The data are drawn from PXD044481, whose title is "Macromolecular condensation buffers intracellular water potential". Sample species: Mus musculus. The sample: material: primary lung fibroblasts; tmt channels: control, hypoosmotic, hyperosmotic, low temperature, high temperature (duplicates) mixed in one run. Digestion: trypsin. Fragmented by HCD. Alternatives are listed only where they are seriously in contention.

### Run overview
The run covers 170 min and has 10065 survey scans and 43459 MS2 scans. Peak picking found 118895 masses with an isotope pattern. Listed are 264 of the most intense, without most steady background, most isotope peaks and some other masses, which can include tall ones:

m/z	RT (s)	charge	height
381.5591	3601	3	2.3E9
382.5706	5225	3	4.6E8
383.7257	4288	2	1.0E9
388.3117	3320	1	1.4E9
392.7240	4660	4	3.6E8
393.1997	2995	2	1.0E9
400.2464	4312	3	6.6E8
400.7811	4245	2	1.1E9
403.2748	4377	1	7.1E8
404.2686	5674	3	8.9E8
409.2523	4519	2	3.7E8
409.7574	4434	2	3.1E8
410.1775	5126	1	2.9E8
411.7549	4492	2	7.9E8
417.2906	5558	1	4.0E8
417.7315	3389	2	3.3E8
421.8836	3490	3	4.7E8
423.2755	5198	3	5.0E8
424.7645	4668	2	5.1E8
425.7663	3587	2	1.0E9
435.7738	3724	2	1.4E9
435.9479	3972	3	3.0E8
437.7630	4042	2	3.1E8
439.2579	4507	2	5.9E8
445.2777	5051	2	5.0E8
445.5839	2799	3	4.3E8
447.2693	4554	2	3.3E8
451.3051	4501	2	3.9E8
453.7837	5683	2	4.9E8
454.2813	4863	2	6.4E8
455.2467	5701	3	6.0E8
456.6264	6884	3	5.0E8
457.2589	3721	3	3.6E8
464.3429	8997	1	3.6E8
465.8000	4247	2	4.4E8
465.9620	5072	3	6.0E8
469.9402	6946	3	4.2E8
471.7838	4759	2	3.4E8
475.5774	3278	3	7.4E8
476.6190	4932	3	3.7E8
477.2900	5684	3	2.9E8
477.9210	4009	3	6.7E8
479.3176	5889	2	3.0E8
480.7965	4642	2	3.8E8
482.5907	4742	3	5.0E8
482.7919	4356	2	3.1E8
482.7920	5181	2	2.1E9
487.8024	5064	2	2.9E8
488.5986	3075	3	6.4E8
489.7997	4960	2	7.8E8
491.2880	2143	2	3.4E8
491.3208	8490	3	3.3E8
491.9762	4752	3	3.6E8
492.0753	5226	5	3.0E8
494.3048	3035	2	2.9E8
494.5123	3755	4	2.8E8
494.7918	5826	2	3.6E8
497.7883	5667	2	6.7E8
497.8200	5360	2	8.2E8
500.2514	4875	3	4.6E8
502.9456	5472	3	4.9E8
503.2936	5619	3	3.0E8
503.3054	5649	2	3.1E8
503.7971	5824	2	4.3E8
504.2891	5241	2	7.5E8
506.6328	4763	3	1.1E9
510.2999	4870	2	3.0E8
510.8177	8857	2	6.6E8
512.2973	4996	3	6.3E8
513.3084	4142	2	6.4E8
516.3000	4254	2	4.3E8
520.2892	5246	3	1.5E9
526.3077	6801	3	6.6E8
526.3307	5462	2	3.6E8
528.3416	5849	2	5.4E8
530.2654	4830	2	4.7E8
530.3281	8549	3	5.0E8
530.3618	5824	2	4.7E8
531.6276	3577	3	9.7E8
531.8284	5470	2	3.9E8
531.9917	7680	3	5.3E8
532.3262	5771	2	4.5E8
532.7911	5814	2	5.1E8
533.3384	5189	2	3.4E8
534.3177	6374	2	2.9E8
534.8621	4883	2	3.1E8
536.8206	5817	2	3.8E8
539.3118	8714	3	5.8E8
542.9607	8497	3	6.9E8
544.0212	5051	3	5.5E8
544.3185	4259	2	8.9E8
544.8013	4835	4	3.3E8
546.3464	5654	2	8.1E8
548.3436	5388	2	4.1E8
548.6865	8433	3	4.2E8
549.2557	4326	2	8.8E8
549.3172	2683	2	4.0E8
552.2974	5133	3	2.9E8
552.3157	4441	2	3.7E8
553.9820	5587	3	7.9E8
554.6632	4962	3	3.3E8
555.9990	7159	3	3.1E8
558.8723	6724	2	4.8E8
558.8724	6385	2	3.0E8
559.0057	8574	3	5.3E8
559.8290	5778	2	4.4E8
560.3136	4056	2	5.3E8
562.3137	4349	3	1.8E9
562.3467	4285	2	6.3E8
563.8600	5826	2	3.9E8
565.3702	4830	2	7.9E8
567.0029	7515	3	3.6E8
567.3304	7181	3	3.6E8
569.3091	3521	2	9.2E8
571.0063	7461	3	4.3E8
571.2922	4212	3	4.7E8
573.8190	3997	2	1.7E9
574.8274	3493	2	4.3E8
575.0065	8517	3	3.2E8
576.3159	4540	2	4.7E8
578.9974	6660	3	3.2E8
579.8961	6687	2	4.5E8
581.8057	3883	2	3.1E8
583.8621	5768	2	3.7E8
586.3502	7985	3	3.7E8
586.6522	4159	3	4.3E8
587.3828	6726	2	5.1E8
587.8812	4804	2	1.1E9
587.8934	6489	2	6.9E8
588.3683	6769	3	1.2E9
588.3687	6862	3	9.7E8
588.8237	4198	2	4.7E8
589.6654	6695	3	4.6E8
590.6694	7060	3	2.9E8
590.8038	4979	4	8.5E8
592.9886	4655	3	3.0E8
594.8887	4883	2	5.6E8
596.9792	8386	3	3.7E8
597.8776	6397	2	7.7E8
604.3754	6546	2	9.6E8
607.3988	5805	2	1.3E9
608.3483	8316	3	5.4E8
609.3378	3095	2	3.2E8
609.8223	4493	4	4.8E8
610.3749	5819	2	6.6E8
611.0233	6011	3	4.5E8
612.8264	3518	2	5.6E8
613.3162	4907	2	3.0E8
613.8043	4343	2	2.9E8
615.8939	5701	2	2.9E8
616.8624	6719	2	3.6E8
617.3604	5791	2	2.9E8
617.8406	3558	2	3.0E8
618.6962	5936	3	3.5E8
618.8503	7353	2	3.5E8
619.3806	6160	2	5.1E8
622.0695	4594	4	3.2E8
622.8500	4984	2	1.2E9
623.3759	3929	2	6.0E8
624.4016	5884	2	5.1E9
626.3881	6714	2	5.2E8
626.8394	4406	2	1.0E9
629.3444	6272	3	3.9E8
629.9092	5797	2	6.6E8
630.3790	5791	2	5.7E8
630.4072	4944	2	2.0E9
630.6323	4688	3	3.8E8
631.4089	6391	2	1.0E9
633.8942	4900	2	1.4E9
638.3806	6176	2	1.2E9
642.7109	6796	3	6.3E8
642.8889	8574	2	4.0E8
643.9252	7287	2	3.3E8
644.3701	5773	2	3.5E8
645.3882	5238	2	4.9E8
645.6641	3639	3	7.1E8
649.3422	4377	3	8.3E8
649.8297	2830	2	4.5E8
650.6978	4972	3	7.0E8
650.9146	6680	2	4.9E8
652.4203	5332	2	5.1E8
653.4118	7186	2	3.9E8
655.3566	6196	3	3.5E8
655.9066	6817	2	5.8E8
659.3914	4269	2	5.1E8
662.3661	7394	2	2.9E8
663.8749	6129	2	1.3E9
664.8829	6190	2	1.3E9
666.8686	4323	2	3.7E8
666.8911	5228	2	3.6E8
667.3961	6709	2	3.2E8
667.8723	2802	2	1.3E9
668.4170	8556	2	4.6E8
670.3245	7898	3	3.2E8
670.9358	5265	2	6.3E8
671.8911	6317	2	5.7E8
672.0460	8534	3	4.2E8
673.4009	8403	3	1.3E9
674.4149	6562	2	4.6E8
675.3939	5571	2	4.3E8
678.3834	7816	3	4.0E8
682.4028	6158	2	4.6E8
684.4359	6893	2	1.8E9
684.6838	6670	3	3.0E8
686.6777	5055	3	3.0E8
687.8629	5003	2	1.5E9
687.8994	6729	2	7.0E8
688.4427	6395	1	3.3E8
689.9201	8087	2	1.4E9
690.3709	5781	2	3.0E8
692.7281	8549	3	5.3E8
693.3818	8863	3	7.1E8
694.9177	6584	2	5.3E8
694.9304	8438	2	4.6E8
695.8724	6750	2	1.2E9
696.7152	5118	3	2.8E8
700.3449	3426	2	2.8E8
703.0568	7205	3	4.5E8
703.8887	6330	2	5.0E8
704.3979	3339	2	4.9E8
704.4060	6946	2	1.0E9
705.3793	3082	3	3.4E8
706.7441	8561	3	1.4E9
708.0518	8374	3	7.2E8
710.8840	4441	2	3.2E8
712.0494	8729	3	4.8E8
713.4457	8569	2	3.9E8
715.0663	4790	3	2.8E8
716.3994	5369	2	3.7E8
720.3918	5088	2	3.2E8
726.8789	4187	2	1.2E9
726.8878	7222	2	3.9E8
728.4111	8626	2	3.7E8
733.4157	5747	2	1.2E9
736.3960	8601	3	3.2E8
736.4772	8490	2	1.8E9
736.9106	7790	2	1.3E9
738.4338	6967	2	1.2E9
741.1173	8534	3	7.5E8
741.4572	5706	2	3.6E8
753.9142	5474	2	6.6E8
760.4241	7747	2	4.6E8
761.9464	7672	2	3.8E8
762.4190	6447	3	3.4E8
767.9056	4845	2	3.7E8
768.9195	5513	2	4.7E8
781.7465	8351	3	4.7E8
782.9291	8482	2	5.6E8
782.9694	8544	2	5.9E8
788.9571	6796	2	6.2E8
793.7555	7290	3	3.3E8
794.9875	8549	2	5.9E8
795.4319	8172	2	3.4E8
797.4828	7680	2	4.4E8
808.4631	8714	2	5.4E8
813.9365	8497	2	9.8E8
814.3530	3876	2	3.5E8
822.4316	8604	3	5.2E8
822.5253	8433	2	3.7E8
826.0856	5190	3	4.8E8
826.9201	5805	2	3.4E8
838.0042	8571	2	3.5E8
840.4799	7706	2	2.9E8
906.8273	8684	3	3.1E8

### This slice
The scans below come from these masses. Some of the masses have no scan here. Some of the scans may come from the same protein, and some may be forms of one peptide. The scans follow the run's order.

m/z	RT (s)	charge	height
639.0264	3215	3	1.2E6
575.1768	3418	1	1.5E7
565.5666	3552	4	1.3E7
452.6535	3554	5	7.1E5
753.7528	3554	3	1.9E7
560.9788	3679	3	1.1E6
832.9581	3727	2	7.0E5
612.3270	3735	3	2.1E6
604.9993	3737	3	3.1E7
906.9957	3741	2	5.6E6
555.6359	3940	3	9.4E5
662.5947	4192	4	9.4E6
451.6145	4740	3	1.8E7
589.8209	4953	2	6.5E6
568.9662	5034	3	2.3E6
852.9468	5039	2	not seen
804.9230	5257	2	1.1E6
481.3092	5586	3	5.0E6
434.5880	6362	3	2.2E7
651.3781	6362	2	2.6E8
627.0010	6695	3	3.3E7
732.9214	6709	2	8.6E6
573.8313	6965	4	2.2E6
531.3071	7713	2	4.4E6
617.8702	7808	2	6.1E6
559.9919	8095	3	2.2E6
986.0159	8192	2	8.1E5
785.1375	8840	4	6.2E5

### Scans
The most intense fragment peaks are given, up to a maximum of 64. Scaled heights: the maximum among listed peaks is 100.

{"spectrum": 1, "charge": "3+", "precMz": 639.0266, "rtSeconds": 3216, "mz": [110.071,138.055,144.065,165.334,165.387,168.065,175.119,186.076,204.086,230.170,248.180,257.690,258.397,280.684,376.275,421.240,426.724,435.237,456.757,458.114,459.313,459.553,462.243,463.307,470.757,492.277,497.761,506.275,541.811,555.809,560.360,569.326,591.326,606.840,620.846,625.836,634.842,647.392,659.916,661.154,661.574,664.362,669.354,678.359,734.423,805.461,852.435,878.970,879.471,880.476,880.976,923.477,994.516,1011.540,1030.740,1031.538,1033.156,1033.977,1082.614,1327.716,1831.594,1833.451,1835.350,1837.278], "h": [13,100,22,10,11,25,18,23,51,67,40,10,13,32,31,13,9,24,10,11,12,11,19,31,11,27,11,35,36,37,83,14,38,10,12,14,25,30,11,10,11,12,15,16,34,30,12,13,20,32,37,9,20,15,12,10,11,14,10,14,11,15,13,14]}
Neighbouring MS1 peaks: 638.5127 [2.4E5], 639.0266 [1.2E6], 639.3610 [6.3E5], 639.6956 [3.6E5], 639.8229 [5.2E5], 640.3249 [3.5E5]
Candidate peptides:
1. (tmt)-AERPGEAAVASSPSK(tmt)	99%
From: Myristoylated alanine-rich C-kinase substrate (Marcks, P26645)
Assigned peaks: 376.275: y1 +K(tmt) | 463.307: y2 +S | 560.360: y3 +P | 280.684: y3 2+ | 647.392: y4 +S | 734.423: y5 +S | 805.461: y6 +A | 435.237: b6 2+ | 470.757: b7 2+ +A | 1011.540: b8 +A | 506.275: b8 2+ | 555.809: b9 2+ +V | 591.326: b10 2+ +A | 634.842: b11 2+ +S | 678.359: b12 2+ +S | 569.326: b3-NH3 | 852.435: b6-NH3 | 426.724: b6-NH3 2+ | 923.477: b7-NH3 | 462.243: b7-NH3 2+ | 994.516: b8-NH3 | 497.761: b8-NH3 2+ | 625.836: b11-H2O 2+ | 669.354: b12-H2O 2+ | 230.170: whole tag

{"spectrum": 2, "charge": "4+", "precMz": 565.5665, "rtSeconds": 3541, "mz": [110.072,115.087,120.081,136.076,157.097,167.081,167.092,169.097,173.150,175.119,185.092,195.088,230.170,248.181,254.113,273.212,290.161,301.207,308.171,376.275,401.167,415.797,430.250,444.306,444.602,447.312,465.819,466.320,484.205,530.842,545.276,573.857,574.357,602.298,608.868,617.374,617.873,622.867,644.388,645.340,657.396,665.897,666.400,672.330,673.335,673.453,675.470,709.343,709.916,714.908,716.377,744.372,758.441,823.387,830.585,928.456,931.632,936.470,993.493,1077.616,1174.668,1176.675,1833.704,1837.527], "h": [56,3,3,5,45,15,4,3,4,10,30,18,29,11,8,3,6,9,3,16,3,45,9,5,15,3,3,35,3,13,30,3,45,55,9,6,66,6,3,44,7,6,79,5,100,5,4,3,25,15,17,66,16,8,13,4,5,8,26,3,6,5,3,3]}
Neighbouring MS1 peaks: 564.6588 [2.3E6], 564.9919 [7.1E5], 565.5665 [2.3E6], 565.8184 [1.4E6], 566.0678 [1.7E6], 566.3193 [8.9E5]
Candidate peptides:
1. (tmt)-AEDGAAPSPSSETPK(tmt)K(tmt)	99%
From: Myristoylated alanine-rich C-kinase substrate (Marcks, P26645)
Assigned peaks: 376.275: y1 +K(tmt) | 830.585: y3 +PK(tmt) | 415.797: y3 2+ | 931.632: y4 +T | 466.320: y4 2+ | 530.842: y5 2+ +E | 574.357: y6 2+ +S | 617.873: y7 2+ +S | 666.400: y8 2+ +P | 444.602: y8 3+ | 709.916: y9 2+ +S | 758.441: y10 2+ +P | 301.207: b1 +(tmt)-A | 430.250: b2 +E | 545.276: b3 +D | 602.298: b4 +G | 673.335: b5 +A | 744.372: b6 +A | 928.456: b8 +PS | 608.868: y7-H2O 2+ | 657.396: y8-H2O 2+ | 273.212: a1 | 645.340: a5 | 716.377: a6 | 157.097: int(PS-CO) | 167.081: int(PS-H2O) | 169.097: int(AP) | 185.092: int(PS) | 401.167: int(PSSE) | 230.170: whole tag

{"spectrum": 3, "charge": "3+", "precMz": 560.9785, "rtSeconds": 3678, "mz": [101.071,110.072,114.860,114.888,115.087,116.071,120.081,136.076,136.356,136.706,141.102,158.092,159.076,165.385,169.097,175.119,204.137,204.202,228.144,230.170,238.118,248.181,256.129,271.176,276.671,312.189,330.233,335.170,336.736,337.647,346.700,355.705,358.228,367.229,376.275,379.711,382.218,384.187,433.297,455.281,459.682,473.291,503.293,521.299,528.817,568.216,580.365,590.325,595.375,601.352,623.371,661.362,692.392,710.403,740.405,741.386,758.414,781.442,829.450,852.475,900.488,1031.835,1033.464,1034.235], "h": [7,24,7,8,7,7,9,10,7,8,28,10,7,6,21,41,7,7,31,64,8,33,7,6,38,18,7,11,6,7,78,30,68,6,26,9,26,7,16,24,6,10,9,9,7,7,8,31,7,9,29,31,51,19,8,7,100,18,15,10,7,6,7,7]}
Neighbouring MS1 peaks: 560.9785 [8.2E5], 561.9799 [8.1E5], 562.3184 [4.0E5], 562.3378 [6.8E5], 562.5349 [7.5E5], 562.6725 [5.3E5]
Candidate peptides:
1. (tmt)-GAPPASAAAPASGASLR	99%
From: Testis development-related protein (Tdrp, Q8C5P7)
Assigned peaks: 175.119: y1 +R | 503.293: y5 | 590.325: y6 +S | 661.362: y7 +A | 758.414: y8 +P | 379.711: y8 2+ | 829.450: y9 +A | 900.488: y10 +A | 358.228: b2 +(tmt)-GA | 455.281: b3 +P | 623.371: b5 +PA | 710.403: b6 +S | 781.442: b7 +A | 852.475: b8 +A | 158.092: y1-NH3 | 271.176: y2-NH3 | 740.405: y8-H2O | 741.386: y8-NH3 | 692.392: b6-H2O | 330.233: a2 | 595.375: a5 | 141.102: int(AP-CO) | 159.076: int(AS) | 169.097: int(AP) | 238.118: int(PAS-H2O) | 256.129: int(PAS) | 384.187: int(PASGA) | 230.170: whole tag

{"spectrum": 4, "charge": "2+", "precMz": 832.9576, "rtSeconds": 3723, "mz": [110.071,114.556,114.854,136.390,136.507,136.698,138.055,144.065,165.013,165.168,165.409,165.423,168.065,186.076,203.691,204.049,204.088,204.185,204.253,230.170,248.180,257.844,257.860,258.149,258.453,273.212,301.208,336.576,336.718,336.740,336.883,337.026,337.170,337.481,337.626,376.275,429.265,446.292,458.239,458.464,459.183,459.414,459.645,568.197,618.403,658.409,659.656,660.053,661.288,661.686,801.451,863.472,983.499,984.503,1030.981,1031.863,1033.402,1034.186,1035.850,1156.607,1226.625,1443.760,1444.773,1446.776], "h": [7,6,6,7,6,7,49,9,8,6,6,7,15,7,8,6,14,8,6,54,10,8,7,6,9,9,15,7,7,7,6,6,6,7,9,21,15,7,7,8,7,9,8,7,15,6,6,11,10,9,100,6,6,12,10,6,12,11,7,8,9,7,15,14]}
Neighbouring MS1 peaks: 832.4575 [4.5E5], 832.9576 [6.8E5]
Candidate peptides: no reliable match

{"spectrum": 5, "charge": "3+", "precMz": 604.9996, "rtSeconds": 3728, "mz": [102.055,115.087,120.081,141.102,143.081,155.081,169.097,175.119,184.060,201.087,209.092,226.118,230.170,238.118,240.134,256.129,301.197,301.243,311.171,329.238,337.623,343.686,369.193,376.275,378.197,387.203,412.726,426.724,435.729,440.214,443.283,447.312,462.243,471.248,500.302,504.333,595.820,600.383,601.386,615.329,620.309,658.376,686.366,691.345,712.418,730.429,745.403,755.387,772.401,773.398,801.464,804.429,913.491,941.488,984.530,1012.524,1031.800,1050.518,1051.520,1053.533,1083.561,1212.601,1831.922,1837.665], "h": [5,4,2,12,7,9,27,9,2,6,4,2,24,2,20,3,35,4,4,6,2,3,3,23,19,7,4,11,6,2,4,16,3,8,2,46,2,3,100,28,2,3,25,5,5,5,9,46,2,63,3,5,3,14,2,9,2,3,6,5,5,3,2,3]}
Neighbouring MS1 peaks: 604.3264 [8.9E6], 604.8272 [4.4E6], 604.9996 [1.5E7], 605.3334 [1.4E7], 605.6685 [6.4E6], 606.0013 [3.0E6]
Candidate peptides:
1. (tmt)-VNGDASPAAAEPGAK(tmt)	99%
From: Myristoylated alanine-rich C-kinase substrate (Marcks, P26645)
Assigned peaks: 376.275: y1 +K(tmt) | 447.312: y2 +A | 504.333: y3 +G | 601.386: y4 +P | 301.197: y4 2+ | 730.429: y5 +E | 801.464: y6 +A | 329.238: b1 +(tmt)-V | 443.283: b2 +N | 500.302: b3 +G | 615.329: b4 +D | 686.366: b5 +A | 773.398: b6 +S | 941.488: b8 +PA | 1012.524: b9 +A | 1083.561: b10 +A | 1212.601: b11 +E | 712.418: y5-H2O | 755.387: b6-H2O | 301.243: a1 | 658.376: a5 | 745.403: a6 | 913.491: a8 | 984.530: a9 | 115.087: int(AA-CO) | 141.102: int(PA-CO) | 143.081: int(AA) | 155.081: int(PG) | 169.097: int(PA) | 201.087: int(AE) | 226.118: int(PGA) | 238.118: int(ASP-H2O) | 240.134: int(PAA) | 256.129: int(ASP) | 311.171: int(PAAA) | 440.214: int(PAAAE) | 102.055: imm(E) | 230.170: whole tag

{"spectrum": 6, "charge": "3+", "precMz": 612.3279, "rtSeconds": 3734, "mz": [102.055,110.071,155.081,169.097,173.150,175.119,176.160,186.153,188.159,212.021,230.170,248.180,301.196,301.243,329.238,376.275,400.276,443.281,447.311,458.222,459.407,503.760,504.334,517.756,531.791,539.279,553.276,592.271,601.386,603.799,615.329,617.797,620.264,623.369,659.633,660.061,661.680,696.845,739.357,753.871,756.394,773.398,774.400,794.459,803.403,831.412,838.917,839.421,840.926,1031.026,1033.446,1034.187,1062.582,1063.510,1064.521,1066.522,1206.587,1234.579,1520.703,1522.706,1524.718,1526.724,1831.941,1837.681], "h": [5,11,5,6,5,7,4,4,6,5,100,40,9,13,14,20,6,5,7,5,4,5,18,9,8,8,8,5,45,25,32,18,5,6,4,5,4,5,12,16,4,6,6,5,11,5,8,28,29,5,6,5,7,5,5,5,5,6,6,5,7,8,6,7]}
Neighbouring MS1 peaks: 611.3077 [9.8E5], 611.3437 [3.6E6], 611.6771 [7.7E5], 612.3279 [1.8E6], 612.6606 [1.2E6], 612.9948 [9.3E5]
Relative to scan 5, this peptide measures about 21.98 Da heavier. Shared peaks include scan 5's b2, b4, b6, y1, y2, y3, y4 and y4 2+. Moved by the same mass: scan 5's b11 to 1234.579.
Candidate peptides:
1. (tmt)-VNGDASPAAAEPGAK(tmt) with a sodium ion in place of a proton (+21.982 Da) (unlocalised)	90%
From: Myristoylated alanine-rich C-kinase substrate (Marcks, P26645)
Assigned peaks: 376.275: y1 +K(tmt) | 447.311: y2 +A | 504.334: y3 +G | 601.386: y4 +P | 301.196: y4 2+ | 1062.582: y9 | 531.791: y9 2+ | 696.845: y13 2+ | 753.871: y14 2+ +N | 329.238: b1 +(tmt)-V | 443.281: b2 +N | 615.329: b4 +GD | 773.398: b6 +AS | 1234.579: b11 | 301.243: a1 | 1206.587: a11 | 230.170: whole tag | 774.400: b6 isotope

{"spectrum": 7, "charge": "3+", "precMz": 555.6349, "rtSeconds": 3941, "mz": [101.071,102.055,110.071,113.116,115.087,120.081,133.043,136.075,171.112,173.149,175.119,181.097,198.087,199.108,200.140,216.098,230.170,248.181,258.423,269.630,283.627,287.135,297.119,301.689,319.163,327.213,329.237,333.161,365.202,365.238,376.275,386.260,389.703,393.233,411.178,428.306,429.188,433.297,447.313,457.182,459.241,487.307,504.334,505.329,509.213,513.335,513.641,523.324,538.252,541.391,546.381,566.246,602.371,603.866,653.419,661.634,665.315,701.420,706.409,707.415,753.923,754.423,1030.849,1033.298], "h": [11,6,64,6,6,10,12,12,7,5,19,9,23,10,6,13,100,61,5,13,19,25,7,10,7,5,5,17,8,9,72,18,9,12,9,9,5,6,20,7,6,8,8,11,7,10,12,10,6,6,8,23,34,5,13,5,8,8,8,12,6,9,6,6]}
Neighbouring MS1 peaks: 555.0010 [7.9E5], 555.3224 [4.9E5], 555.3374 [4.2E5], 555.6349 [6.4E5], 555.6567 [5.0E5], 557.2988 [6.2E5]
Candidate peptides:
1. HYQHVLAVDPEK(tmt)	99%
From: Amyloid beta precursor like protein 2 (Cdebp, Q61482)
Assigned peaks: 376.275: y1 +K(tmt) | 602.371: y3 +PE | 301.689: y3 2+ | 429.188: b3 +HYQ | 566.246: b4 +H | 283.627: b4 2+ | 665.315: b5 +V | 333.161: b5 2+ | 389.703: b6 2+ +L | 487.307: y2-H2O | 411.178: b3-H2O | 538.252: a4 | 101.071: imm(Q) | 102.055: imm(E) | 110.071: imm(H) | 136.075: imm(Y) | 230.170: whole tag

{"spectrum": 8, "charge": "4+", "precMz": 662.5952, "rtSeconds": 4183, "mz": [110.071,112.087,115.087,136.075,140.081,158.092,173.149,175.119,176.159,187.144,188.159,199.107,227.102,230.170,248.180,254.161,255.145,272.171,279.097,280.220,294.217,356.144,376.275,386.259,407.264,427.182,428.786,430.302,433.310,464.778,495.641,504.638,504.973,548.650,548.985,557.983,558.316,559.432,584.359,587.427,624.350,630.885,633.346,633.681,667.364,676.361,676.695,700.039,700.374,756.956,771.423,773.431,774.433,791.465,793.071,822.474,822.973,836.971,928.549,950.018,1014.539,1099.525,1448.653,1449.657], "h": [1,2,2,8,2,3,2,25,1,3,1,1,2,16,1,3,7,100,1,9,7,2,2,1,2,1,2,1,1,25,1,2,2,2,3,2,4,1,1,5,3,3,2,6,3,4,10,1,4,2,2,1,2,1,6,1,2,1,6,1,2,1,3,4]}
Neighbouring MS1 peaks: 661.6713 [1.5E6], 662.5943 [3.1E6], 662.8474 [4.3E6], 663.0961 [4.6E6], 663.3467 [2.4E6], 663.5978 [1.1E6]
Candidate peptides:
1. (tmt)-K(tmt)PEDPK(tmt)EC(cam)PEEAYDPR	99%
From: PSME3-interacting protein (Psme3ip1, Q91WE2)
Assigned peaks: 175.119: y1 +R | 272.171: y2 +P | 587.427: b1 +(tmt)-K(tmt) | 294.217: b1 2+ | 407.264: b3 2+ +PE | 928.549: b4 +D | 464.778: b4 2+ | 504.638: b7 3+ +PK(tmt)E | 557.983: b8 3+ +C(cam) | 633.346: b10 3+ +PE | 676.361: b11 3+ +E | 700.039: b12 3+ +A | 158.092: y1-NH3 | 254.161: y2-H2O | 255.145: y2-NH3 | 559.432: a1 | 199.107: int(PE-CO) | 227.102: int(PE) | 279.097: int(YD) | 356.144: int(PEE) | 427.182: int(PEEA) | 584.359: int(PK(tmt)E) | 112.087: imm(R-NH3) | 136.075: imm(Y) | 230.170: whole tag | 504.973: b7 3+ isotope | 558.316: b8 3+ isotope | 633.681: b10 3+ isotope

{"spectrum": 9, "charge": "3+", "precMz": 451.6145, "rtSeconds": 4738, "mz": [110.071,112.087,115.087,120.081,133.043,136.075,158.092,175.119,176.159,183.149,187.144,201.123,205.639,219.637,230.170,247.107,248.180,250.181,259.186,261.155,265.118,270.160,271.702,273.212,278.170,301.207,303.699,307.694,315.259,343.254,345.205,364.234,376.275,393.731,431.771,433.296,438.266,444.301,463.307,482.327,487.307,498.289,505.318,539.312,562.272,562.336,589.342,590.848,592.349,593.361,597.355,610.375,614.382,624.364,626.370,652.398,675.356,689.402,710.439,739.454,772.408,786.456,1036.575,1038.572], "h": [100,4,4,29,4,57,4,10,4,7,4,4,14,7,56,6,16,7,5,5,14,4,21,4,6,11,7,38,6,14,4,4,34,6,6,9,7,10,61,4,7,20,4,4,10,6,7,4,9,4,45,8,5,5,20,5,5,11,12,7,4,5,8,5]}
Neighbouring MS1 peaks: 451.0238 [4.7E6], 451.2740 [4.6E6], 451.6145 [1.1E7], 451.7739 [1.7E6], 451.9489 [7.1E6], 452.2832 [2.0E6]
Candidate peptides:
1. (tmt)-LRDLYSK(tmt)	99%
From: ADAMTS-like protein 1 (Adamtsl1, Q8BLI0)
Assigned peaks: 376.275: y1 +K(tmt) | 463.307: y2 +S | 626.370: y3 +Y | 739.454: y4 +L | 343.254: b1 +(tmt)-L | 250.181: b2 2+ +R | 614.382: b3 +D | 307.694: b3 2+ | 364.234: b4 2+ +L | 482.327: b2-NH3 | 597.355: b3-NH3 | 710.439: b4-NH3 | 315.259: a1 | 112.087: imm(R-NH3) | 136.075: imm(Y) | 230.170: whole tag

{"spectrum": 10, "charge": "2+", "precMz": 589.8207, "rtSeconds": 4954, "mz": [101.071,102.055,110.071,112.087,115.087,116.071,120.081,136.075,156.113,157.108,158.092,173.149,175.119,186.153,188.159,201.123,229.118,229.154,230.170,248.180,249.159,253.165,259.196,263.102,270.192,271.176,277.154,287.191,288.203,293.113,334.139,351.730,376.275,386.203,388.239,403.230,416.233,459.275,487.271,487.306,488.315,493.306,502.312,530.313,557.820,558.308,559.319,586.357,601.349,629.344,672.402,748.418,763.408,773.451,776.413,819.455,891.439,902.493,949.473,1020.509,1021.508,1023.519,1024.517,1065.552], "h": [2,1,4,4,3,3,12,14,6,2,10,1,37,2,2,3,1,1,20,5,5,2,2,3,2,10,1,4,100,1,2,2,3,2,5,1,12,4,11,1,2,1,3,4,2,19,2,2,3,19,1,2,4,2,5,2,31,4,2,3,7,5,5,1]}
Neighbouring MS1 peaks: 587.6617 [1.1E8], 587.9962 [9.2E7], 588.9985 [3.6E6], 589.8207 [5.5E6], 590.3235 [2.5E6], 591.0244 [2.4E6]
Candidate peptides:
1. (tmt)-GEAAAFDLR	99%
From: Dehydrogenase/reductase SDR family member 13 (Dhrs13, Q5SS80)
Assigned peaks: 175.119: y1 +R | 288.203: y2 +L | 403.230: y3 +D | 763.408: y7 | 287.191: b1 +(tmt)-G | 416.233: b2 +E | 487.271: b3 +A | 558.308: b4 +A | 629.344: b5 +A | 776.413: b6 +F | 891.439: b7 +D | 157.108: y1-H2O | 158.092: y1-NH3 | 270.192: y2-H2O | 271.176: y2-NH3 | 386.203: y3-NH3 | 259.196: a1 | 388.239: a2 | 459.275: a3 | 530.313: a4 | 601.349: a5 | 748.418: a6 | 201.123: int(DL-CO) | 229.118: int(DL) | 263.102: int(FD) | 334.139: int(AFD) | 102.055: imm(E) | 112.087: imm(R-NH3) | 120.081: imm(F) | 230.170: whole tag

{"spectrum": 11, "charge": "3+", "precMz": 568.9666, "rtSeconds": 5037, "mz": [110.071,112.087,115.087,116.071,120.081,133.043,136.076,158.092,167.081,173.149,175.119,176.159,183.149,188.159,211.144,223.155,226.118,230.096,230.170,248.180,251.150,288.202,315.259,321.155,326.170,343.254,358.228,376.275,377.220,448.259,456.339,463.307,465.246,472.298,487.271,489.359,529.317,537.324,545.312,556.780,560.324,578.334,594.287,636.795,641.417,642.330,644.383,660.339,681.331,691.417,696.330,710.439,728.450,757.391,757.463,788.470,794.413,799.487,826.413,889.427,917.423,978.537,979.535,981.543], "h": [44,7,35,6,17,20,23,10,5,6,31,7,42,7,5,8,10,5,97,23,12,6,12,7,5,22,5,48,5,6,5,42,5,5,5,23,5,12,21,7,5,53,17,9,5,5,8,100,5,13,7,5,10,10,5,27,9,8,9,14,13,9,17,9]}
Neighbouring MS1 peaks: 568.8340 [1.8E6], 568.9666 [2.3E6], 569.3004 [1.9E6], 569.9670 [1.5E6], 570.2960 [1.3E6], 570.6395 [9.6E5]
Candidate peptides:
1. (tmt)-LSDDPC(cam)PIDSK(tmt)	99%
From: Mediator of RNA polymerase II transcription subunit 14 (Med14, A2ABV5)
Assigned peaks: 376.275: y1 +K(tmt) | 463.307: y2 +S | 578.334: y3 +D | 691.417: y4 +I | 788.470: y5 +P | 343.254: b1 +(tmt)-L | 545.312: b3 +SD | 660.339: b4 +D | 757.391: b5 +P | 917.423: b6 +C(cam) | 223.155: y2-H2O 2+ | 560.324: y3-H2O | 642.330: b4-H2O | 315.259: a1 | 889.427: a6 | 326.170: int(PID) | 133.043: imm(C(cam)) | 230.170: whole tag

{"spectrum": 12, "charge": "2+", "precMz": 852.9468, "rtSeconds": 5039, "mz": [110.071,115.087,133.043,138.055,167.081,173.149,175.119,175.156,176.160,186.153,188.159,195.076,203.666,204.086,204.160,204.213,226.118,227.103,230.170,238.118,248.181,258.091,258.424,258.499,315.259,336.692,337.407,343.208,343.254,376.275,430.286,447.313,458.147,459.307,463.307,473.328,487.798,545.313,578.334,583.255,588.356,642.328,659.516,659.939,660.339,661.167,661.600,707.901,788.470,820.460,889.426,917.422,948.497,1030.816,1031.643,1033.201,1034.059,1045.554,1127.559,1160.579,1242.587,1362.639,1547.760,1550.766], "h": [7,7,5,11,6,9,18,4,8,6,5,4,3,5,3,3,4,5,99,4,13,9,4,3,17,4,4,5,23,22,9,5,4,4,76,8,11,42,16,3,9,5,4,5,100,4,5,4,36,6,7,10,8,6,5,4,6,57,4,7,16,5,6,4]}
The same neutral mass as scan 11, in a different charge state and at about the same time. Shared peaks include that scan's b1, b3, b4, b6, y1, y2, y3 and y5.
Candidate peptides:
1. (tmt)-LSDDPC(cam)PIDSK(tmt)	99%
From: Mediator of RNA polymerase II transcription subunit 14 (Med14, A2ABV5)
Assigned peaks: 376.275: y1 +K(tmt) | 463.307: y2 +S | 578.334: y3 +D | 788.470: y5 +PI | 948.497: y6 +C(cam) | 1045.554: y7 +P | 1160.579: y8 +D | 1362.639: y10 +SD | 343.254: b1 +(tmt)-L | 430.286: b2 +S | 545.313: b3 +D | 660.339: b4 +D | 917.422: b6 +PC(cam) | 1127.559: b8 +PI | 1242.587: b9 +D | 642.328: b4-H2O | 315.259: a1 | 889.426: a6 | 258.091: int(PC(cam)) | 583.255: int(PC(cam)PID) | 133.043: imm(C(cam)) | 230.170: whole tag

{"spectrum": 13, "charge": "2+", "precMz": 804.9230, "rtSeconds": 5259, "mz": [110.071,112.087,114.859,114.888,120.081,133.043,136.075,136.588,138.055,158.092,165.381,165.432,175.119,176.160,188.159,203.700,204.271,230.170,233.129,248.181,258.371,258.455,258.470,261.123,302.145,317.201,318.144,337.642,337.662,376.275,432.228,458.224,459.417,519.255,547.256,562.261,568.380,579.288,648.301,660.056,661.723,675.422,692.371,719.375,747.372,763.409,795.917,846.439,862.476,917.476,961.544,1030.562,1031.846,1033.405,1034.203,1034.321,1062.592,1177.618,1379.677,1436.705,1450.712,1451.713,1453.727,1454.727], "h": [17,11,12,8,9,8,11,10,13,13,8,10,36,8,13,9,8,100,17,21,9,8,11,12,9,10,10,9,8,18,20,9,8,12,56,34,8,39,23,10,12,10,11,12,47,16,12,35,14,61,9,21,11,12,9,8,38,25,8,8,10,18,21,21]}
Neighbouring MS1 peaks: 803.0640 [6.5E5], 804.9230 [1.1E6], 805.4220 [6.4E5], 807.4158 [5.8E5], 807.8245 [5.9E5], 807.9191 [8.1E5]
Candidate peptides:
1. (tmt)-SDDTVVAIPYGSR	99%
From: ADAMTS-like protein 1 (Adamtsl1, Q8BLI0)
Assigned peaks: 175.119: y1 +R | 579.288: y5 | 692.371: y6 +I | 763.409: y7 +A | 862.476: y8 +V | 961.544: y9 +V | 1062.592: y10 +T | 1177.618: y11 +D | 317.201: b1 +(tmt)-S | 432.228: b2 +D | 547.256: b3 +D | 648.301: b4 +T | 747.372: b5 +V | 846.439: b6 +V | 917.476: b7 +A | 1030.562: b8 +I | 158.092: y1-NH3 | 302.145: y3-NH3 | 562.261: y5-NH3 | 519.255: a3 | 719.375: a5 | 795.917: precursor-H2O 2+ | 233.129: int(PY-CO) | 261.123: int(PY) | 318.144: int(PYG) | 112.087: imm(R-NH3) | 136.075: imm(Y) | 230.170: whole tag

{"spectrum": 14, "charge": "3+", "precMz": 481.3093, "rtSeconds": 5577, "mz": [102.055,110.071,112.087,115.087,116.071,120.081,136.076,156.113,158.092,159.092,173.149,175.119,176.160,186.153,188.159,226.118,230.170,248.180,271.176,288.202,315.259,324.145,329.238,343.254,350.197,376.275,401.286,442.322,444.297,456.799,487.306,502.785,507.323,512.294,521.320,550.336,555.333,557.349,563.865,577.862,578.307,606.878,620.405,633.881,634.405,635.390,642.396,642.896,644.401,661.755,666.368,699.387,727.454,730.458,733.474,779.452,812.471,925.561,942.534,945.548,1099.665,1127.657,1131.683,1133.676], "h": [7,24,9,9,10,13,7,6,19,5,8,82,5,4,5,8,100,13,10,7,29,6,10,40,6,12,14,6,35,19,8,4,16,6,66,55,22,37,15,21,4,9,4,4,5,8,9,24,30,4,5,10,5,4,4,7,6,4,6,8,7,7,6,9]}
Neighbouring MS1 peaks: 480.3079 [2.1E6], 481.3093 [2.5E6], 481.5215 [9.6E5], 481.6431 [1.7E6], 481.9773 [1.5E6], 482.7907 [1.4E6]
Candidate peptides:
1. (tmt)-LPDK(tmt)EILR	99%
From: ADAMTS-like protein 1 (Adamtsl1, Q8BLI0)
Assigned peaks: 175.119: y1 +R | 288.202: y2 +L | 401.286: y3 +I | 444.297: y5 2+ +K(tmt)E | 1099.665: y7 +PD | 550.336: y7 2+ | 343.254: b1 +(tmt)-L | 555.333: b3 +PD | 456.799: b4 2+ +K(tmt) | 521.320: b5 2+ +E | 577.862: b6 2+ +I | 634.405: b7 2+ +L | 158.092: y1-NH3 | 271.176: y2-NH3 | 315.259: a1 | 487.306: int(K(tmt)E) | 699.387: int(PDK(tmt)E) | 812.471: int(PDK(tmt)EI) | 102.055: imm(E) | 112.087: imm(R-NH3) | 230.170: whole tag

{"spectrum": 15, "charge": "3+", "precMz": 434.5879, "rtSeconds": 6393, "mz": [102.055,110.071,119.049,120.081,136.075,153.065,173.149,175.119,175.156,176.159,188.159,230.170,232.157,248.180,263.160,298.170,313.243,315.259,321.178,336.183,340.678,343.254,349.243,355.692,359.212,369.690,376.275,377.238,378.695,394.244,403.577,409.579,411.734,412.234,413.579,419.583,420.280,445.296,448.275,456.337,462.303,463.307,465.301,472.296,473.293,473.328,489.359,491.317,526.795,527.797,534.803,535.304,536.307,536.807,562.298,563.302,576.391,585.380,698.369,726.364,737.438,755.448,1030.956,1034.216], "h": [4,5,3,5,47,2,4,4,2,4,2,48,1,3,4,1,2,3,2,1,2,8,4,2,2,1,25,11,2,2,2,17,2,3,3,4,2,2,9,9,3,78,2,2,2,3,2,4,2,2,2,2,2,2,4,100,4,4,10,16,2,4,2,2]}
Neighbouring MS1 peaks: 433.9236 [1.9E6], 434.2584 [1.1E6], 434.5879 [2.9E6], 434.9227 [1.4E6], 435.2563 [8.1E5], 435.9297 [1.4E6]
Candidate peptides:
1. (tmt)-FADYISK(tmt)	95%
From: PRA1 family protein 3 (Arl6ip5, Q8R5J9)
Assigned peaks: 376.275: y1 +K(tmt) | 463.307: y2 +S | 232.157: y2 2+ | 576.391: y3 +I | 377.238: b1 +(tmt)-F | 448.275: b2 +A | 563.302: b3 +D | 726.364: b4 +Y | 445.296: y2-H2O | 349.243: a1 | 420.280: a2 | 535.304: a3 | 698.369: a4 | 120.081: imm(F) | 136.075: imm(Y) | 230.170: whole tag

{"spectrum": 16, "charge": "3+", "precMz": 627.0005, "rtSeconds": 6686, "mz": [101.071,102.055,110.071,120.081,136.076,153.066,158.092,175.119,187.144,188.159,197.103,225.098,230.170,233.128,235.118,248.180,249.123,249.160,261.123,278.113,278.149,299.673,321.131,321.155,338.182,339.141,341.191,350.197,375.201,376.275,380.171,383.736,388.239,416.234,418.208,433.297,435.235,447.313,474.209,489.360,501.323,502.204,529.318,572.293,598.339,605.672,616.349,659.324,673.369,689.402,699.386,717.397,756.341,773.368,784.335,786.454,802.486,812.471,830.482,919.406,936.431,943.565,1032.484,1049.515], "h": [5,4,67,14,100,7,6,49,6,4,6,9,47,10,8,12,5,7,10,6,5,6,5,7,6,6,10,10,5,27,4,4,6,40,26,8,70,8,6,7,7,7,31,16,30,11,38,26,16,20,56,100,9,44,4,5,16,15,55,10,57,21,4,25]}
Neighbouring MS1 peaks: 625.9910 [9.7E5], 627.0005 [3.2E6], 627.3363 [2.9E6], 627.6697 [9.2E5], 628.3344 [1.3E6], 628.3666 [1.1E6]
Candidate peptides:
1. (tmt)-GELSTLLYNSHPYR	99%
From: GPI-anchor transamidase component PIGT (Pigt, Q8BXQ2)
Assigned peaks: 175.119: y1 +R | 338.182: y2 +Y | 435.235: y3 +P | 572.293: y4 +H | 659.324: y5 +S | 773.368: y6 +N | 936.431: y7 +Y | 1049.515: y8 +L | 416.234: b2 +(tmt)-GE | 529.318: b3 +L | 616.349: b4 +S | 717.397: b5 +T | 830.482: b6 +L | 943.565: b7 +L | 158.092: y1-NH3 | 321.155: y2-NH3 | 418.208: y3-NH3 | 756.341: y6-NH3 | 919.406: y7-NH3 | 1032.484: y8-NH3 | 598.339: b4-H2O | 699.386: b5-H2O | 812.471: b6-H2O | 388.239: a2 | 501.323: a3 | 689.402: a5 | 802.486: a6 | 197.103: int(SH-CO) | 225.098: int(SH) | 233.128: int(PY-CO) | 235.118: int(HP) | 261.123: int(PY) | 278.113: int(YN) | 321.131: int(NSH-H2O) | 339.141: int(NSH) | 502.204: int(YNSH) | 102.055: imm(E) | 110.071: imm(H) | 136.076: imm(Y) | 230.170: whole tag

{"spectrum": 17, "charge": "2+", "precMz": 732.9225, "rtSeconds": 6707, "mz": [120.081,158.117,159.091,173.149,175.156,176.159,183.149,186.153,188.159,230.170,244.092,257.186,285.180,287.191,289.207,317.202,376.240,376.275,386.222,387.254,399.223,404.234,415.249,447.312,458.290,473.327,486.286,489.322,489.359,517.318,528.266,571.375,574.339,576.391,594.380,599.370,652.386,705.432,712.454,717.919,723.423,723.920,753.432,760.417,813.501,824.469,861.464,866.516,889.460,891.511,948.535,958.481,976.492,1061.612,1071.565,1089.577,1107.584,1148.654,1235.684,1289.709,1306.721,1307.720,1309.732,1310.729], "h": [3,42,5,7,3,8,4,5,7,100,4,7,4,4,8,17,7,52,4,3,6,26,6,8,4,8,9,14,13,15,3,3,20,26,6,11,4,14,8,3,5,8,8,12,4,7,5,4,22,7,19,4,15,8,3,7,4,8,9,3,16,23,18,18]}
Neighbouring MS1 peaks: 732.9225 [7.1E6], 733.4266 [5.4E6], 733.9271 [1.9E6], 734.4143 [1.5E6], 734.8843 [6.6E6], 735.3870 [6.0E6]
Candidate peptides:
1. (tmt)-SSLGWESLK(tmt)	99%
From: Bifunctional polynucleotide phosphatase/kinase (Pnkp, Q9JLV6)
Assigned peaks: 376.275: y1 +K(tmt) | 489.359: y2 +L | 576.391: y3 +S | 705.432: y4 +E | 891.511: y5 +W | 948.535: y6 +G | 1061.612: y7 +L | 1148.654: y8 +S | 317.202: b1 +(tmt)-S | 404.234: b2 +S | 517.318: b3 +L | 574.339: b4 +G | 760.417: b5 +W | 889.460: b6 +E | 976.492: b7 +S | 1089.577: b8 +L | 386.222: b2-H2O | 958.481: b7-H2O | 1071.565: b8-H2O | 289.207: a1 | 376.240: a2 | 489.322: a3 | 861.464: a6 | 723.920: precursor-H2O 2+ | 159.091: imm(W) | 230.170: whole tag

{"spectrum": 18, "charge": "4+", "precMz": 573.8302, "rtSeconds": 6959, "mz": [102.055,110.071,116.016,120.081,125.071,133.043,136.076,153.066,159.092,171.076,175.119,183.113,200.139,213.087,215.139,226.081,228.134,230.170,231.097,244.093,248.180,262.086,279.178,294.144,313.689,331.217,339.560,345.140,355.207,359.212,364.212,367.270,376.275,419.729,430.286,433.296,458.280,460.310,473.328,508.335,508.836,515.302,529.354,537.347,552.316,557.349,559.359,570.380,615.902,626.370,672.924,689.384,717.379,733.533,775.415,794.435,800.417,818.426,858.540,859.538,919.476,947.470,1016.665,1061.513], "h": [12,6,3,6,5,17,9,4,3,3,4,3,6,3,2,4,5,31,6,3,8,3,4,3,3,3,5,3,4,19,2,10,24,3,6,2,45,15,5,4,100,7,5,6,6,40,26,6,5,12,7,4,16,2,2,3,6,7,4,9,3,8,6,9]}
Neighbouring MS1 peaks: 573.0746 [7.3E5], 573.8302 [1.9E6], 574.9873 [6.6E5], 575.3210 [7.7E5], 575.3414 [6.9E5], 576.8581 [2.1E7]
Candidate peptides:
1. (tmt)-EVVC(cam)TENLTPWK(tmt)K(tmt) selected as M+1	99%
From: GPI-anchor transamidase component PIGT (Pigt, Q8BXQ2)
Assigned peaks: 376.275: y1 +K(tmt) | 733.533: y2 +K(tmt) | 367.270: y2 2+ | 460.310: y3 2+ +W | 1016.665: y4 +P | 508.836: y4 2+ | 339.560: y4 3+ | 559.359: y5 2+ +T | 615.902: y6 2+ +L | 672.924: y7 2+ +N | 359.212: b1 +(tmt)-E | 458.280: b2 +V | 557.349: b3 +V | 717.379: b4 +C(cam) | 818.426: b5 +T | 947.470: b6 +E | 1061.513: b7 +N | 800.417: b5-H2O | 331.217: a1 | 430.286: a2 | 529.354: a3 | 689.384: a4 | 919.476: a6 | 200.139: int(NL-CO) | 213.087: int(TE-H2O) | 215.139: int(LT) | 226.081: int(EN-H2O) | 228.134: int(NL) | 231.097: int(TE) | 244.093: int(EN) | 262.086: int(C(cam)T) | 345.140: int(TEN) | 102.055: imm(E) | 133.043: imm(C(cam)) | 159.092: imm(W) | 230.170: whole tag

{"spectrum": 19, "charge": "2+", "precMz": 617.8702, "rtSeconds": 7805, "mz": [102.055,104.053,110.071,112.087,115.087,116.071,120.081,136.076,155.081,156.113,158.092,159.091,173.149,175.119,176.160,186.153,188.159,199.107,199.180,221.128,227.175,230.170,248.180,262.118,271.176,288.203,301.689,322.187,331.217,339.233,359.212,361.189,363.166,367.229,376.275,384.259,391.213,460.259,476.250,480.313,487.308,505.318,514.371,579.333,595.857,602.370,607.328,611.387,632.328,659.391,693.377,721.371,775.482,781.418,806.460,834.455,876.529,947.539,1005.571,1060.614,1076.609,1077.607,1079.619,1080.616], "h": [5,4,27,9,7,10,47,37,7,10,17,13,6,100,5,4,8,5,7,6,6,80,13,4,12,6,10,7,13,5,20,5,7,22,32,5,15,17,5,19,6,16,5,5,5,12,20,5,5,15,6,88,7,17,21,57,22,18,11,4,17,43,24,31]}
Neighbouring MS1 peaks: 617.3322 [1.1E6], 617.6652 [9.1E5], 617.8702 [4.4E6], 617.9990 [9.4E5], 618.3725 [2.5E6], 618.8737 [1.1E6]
Candidate peptides:
1. (tmt)-ETFNLLLR	99%
From: Dehydrogenase/reductase SDR family member 13 (Dhrs13, Q5SS80)
Assigned peaks: 175.119: y1 +R | 288.203: y2 +L | 514.371: y4 +LL | 775.482: y6 +FN | 876.529: y7 +T | 359.212: b1 +(tmt)-E | 460.259: b2 +T | 607.328: b3 +F | 721.371: b4 +N | 834.455: b5 +L | 947.539: b6 +L | 1060.614: b7 +L | 158.092: y1-NH3 | 271.176: y2-NH3 | 384.259: y3-NH3 | 611.387: y5-NH3 | 331.217: a1 | 579.333: a3 | 693.377: a4 | 806.460: a5 | 199.180: int(LL-CO) | 227.175: int(LL) | 262.118: int(FN) | 363.166: int(TFN) | 476.250: int(TFNL) | 102.055: imm(E) | 112.087: imm(R-NH3) | 120.081: imm(F) | 230.170: whole tag

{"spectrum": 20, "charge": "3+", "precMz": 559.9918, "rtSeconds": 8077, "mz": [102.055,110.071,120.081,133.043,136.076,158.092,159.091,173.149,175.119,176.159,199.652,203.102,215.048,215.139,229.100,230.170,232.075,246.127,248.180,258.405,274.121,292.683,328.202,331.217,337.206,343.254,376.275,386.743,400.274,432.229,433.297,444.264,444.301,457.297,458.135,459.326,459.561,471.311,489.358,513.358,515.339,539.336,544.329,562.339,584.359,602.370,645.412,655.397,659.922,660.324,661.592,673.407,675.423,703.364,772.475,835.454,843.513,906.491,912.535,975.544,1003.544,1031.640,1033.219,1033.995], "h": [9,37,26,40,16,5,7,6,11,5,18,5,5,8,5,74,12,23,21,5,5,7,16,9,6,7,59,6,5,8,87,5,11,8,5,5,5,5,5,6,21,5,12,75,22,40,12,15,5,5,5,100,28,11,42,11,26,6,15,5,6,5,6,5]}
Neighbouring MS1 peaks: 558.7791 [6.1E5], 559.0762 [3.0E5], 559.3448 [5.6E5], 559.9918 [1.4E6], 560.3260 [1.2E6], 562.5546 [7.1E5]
Candidate peptides:
1. (tmt)-TLASAVAC(cam)LEGK(tmt)	99%
From: BRCA1-associated protein (Brap, Q99MP8)
Assigned peaks: 376.275: y1 +K(tmt) | 433.297: y2 +G | 562.339: y3 +E | 675.423: y4 +L | 835.454: y5 +C(cam) | 906.491: y6 +A | 331.217: b1 +(tmt)-T | 444.301: b2 +L | 515.339: b3 +A | 602.370: b4 +S | 673.407: b5 +A | 772.475: b6 +V | 843.513: b7 +A | 1003.544: b8 +C(cam) | 544.329: y3-H2O | 584.359: b4-H2O | 655.397: b5-H2O | 645.412: a5 | 975.544: a8 | 232.075: int(AC(cam)) | 246.127: int(C(cam)L-CO) | 274.121: int(C(cam)L) | 102.055: imm(E) | 133.043: imm(C(cam)) | 230.170: whole tag

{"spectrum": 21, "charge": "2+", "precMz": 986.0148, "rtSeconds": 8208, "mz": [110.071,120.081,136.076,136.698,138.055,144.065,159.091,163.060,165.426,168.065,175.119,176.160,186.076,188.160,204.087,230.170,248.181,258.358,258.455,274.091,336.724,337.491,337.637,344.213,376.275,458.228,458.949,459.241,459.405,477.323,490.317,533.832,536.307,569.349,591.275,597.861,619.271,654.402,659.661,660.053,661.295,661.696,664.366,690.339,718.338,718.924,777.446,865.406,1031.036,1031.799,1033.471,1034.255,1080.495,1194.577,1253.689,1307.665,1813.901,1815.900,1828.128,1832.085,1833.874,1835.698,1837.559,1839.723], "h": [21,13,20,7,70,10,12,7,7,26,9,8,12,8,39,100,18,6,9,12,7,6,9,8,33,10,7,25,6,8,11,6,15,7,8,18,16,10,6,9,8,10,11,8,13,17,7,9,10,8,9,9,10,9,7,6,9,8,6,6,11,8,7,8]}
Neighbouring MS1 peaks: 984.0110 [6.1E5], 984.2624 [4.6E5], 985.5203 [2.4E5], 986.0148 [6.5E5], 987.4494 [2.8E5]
Candidate peptides:
1. (tmt)-NDC(cam)VFSQLLQC(cam)K(tmt) selected as M+1	95%
From: Rabankyrin-5 (Ankfy1, Q810B6)
Assigned peaks: 376.275: y1 +K(tmt) | 536.307: y2 +C(cam) | 664.366: y3 +Q | 777.446: y4 +L | 344.213: b1 +(tmt)-N | 459.241: b2 +D | 619.271: b3 +C(cam) | 718.338: b4 +V | 865.406: b5 +F | 1080.495: b7 +SQ | 591.275: a3 | 690.339: a4 | 120.081: imm(F) | 230.170: whole tag

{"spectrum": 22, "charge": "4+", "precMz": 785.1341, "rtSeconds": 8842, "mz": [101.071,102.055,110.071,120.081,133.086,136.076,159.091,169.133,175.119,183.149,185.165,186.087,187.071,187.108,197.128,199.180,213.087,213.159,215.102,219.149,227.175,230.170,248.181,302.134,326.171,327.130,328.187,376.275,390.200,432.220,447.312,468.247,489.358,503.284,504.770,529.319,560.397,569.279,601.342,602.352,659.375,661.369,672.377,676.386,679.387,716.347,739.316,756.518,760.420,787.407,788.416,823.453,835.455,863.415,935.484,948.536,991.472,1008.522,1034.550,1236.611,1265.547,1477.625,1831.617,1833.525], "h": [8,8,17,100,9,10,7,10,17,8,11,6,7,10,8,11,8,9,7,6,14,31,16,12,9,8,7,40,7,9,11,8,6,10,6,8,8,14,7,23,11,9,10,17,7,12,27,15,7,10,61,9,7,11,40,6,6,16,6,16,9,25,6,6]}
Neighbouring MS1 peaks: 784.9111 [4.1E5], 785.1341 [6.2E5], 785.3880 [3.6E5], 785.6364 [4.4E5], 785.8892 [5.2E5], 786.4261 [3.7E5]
Candidate peptides:
1. (tmt)-C(cam)LVGEFVSDVLLVPDNC(cam)QFFHQER	90%
From: Amyloid beta precursor like protein 2 (Cdebp, Q61482)
Assigned peaks: 175.119: y1 +R | 432.220: y3 +QE | 569.279: y4 +H | 716.347: y5 +F | 863.415: y6 +F | 991.472: y7 +Q | 1265.547: y9 +NC(cam) | 1477.625: y11 +PD | 739.316: y11 2+ | 390.200: b1 +(tmt)-C(cam) | 503.284: b2 +L | 602.352: b3 +V | 659.375: b4 +G | 788.416: b5 +E | 935.484: b6 +F | 1034.550: b7 +V | 1236.611: b9 +SD | 760.420: a5 | 169.133: int(VP-CO) | 185.165: int(LV-CO) | 187.071: int(GE) | 187.108: int(VS) | 197.128: int(VP) | 199.180: int(LL-CO) | 213.087: int(PD) | 213.159: int(LV) | 215.102: int(DV) | 227.175: int(LL) | 302.134: int(VSD) | 327.130: int(PDN) | 328.187: int(DVL) | 101.071: imm(Q) | 102.055: imm(E) | 110.071: imm(H) | 120.081: imm(F) | 230.170: whole tag

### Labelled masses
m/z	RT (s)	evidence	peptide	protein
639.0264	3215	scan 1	(tmt)-AERPGEAAVASSPSK(tmt)	Marcks
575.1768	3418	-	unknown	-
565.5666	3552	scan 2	(tmt)-AEDGAAPSPSSETPK(tmt)K(tmt)	Marcks
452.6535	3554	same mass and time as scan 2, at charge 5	(tmt)-AEDGAAPSPSSETPK(tmt)K(tmt)	Marcks
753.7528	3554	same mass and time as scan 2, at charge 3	(tmt)-AEDGAAPSPSSETPK(tmt)K(tmt)	Marcks
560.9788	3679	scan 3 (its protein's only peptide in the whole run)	(tmt)-GAPPASAAAPASGASLR	Tdrp (rests on one peptide)
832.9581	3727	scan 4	unknown	-
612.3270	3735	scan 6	(tmt)-VNGDASPAAAEPGAK(tmt) plus a sodium ion in place of a proton (+21.982 Da), site not determined	Marcks
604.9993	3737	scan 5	(tmt)-VNGDASPAAAEPGAK(tmt)	Marcks
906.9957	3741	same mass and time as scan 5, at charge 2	(tmt)-VNGDASPAAAEPGAK(tmt)	Marcks
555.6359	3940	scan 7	HYQHVLAVDPEK(tmt)	Cdebp
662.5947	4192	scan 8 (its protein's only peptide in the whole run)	(tmt)-K(tmt)PEDPK(tmt)EC(cam)PEEAYDPR	Psme3ip1 (rests on one peptide)
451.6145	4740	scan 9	(tmt)-LRDLYSK(tmt)	Adamtsl1
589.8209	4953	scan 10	(tmt)-GEAAAFDLR	Dhrs13
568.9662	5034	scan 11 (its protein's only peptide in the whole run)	(tmt)-LSDDPC(cam)PIDSK(tmt)	Med14 (rests on one peptide)
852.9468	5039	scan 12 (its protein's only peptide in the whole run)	(tmt)-LSDDPC(cam)PIDSK(tmt)	Med14 (rests on one peptide)
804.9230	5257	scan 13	(tmt)-SDDTVVAIPYGSR	Adamtsl1
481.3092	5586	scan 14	(tmt)-LPDK(tmt)EILR	Adamtsl1
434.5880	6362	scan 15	(tmt)-FADYISK(tmt)	Arl6ip5
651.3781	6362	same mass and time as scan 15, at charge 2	(tmt)-FADYISK(tmt)	Arl6ip5
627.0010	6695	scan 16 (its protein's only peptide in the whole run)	(tmt)-GELSTLLYNSHPYR	Pigt (rests on one peptide)
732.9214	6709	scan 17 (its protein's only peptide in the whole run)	(tmt)-SSLGWESLK(tmt)	Pnkp (rests on one peptide)
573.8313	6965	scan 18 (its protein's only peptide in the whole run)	(tmt)-EVVC(cam)TENLTPWK(tmt)K(tmt) selected as M+1	Pigt (rests on one peptide)
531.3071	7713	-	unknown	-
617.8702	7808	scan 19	(tmt)-ETFNLLLR	Dhrs13
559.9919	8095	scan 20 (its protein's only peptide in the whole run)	(tmt)-TLASAVAC(cam)LEGK(tmt)	Brap (rests on one peptide)
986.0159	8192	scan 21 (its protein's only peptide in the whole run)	(tmt)-NDC(cam)VFSQLLQC(cam)K(tmt) selected as M+1	Ankfy1 (rests on one peptide)
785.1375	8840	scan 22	(tmt)-C(cam)LVGEFVSDVLLVPDNC(cam)QFFHQER	Cdebp

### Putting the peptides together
- Scans 1, 2, 5 and 6: 3 peptides of Myristoylated alanine-rich C-kinase substrate (Marcks, P26645). These scans cover residues 16-30, 41-55 and 131-146 of its 309 residues.
- Scans 7 and 22: 2 peptides of Amyloid beta precursor like protein 2 (Cdebp, Q61482). These scans cover residues 133-156 and 510-521 of its 763 residues.
- Scans 9, 13 and 14: 3 peptides of ADAMTS-like protein 1 (Adamtsl1, Q8BLI0). These scans cover residues 201-213, 259-266 and 1068-1074 of its 1745 residues.
- Scans 10 and 19: 2 peptides of Dehydrogenase/reductase SDR family member 13 (Dhrs13, Q5SS80). These scans cover residues 73-81 and 133-140 of its 376 residues.
- Scans 16 and 18: 2 peptides of GPI-anchor transamidase component PIGT (Pigt, Q8BXQ2). These scans cover residues 183-195 and 370-383 of its 582 residues.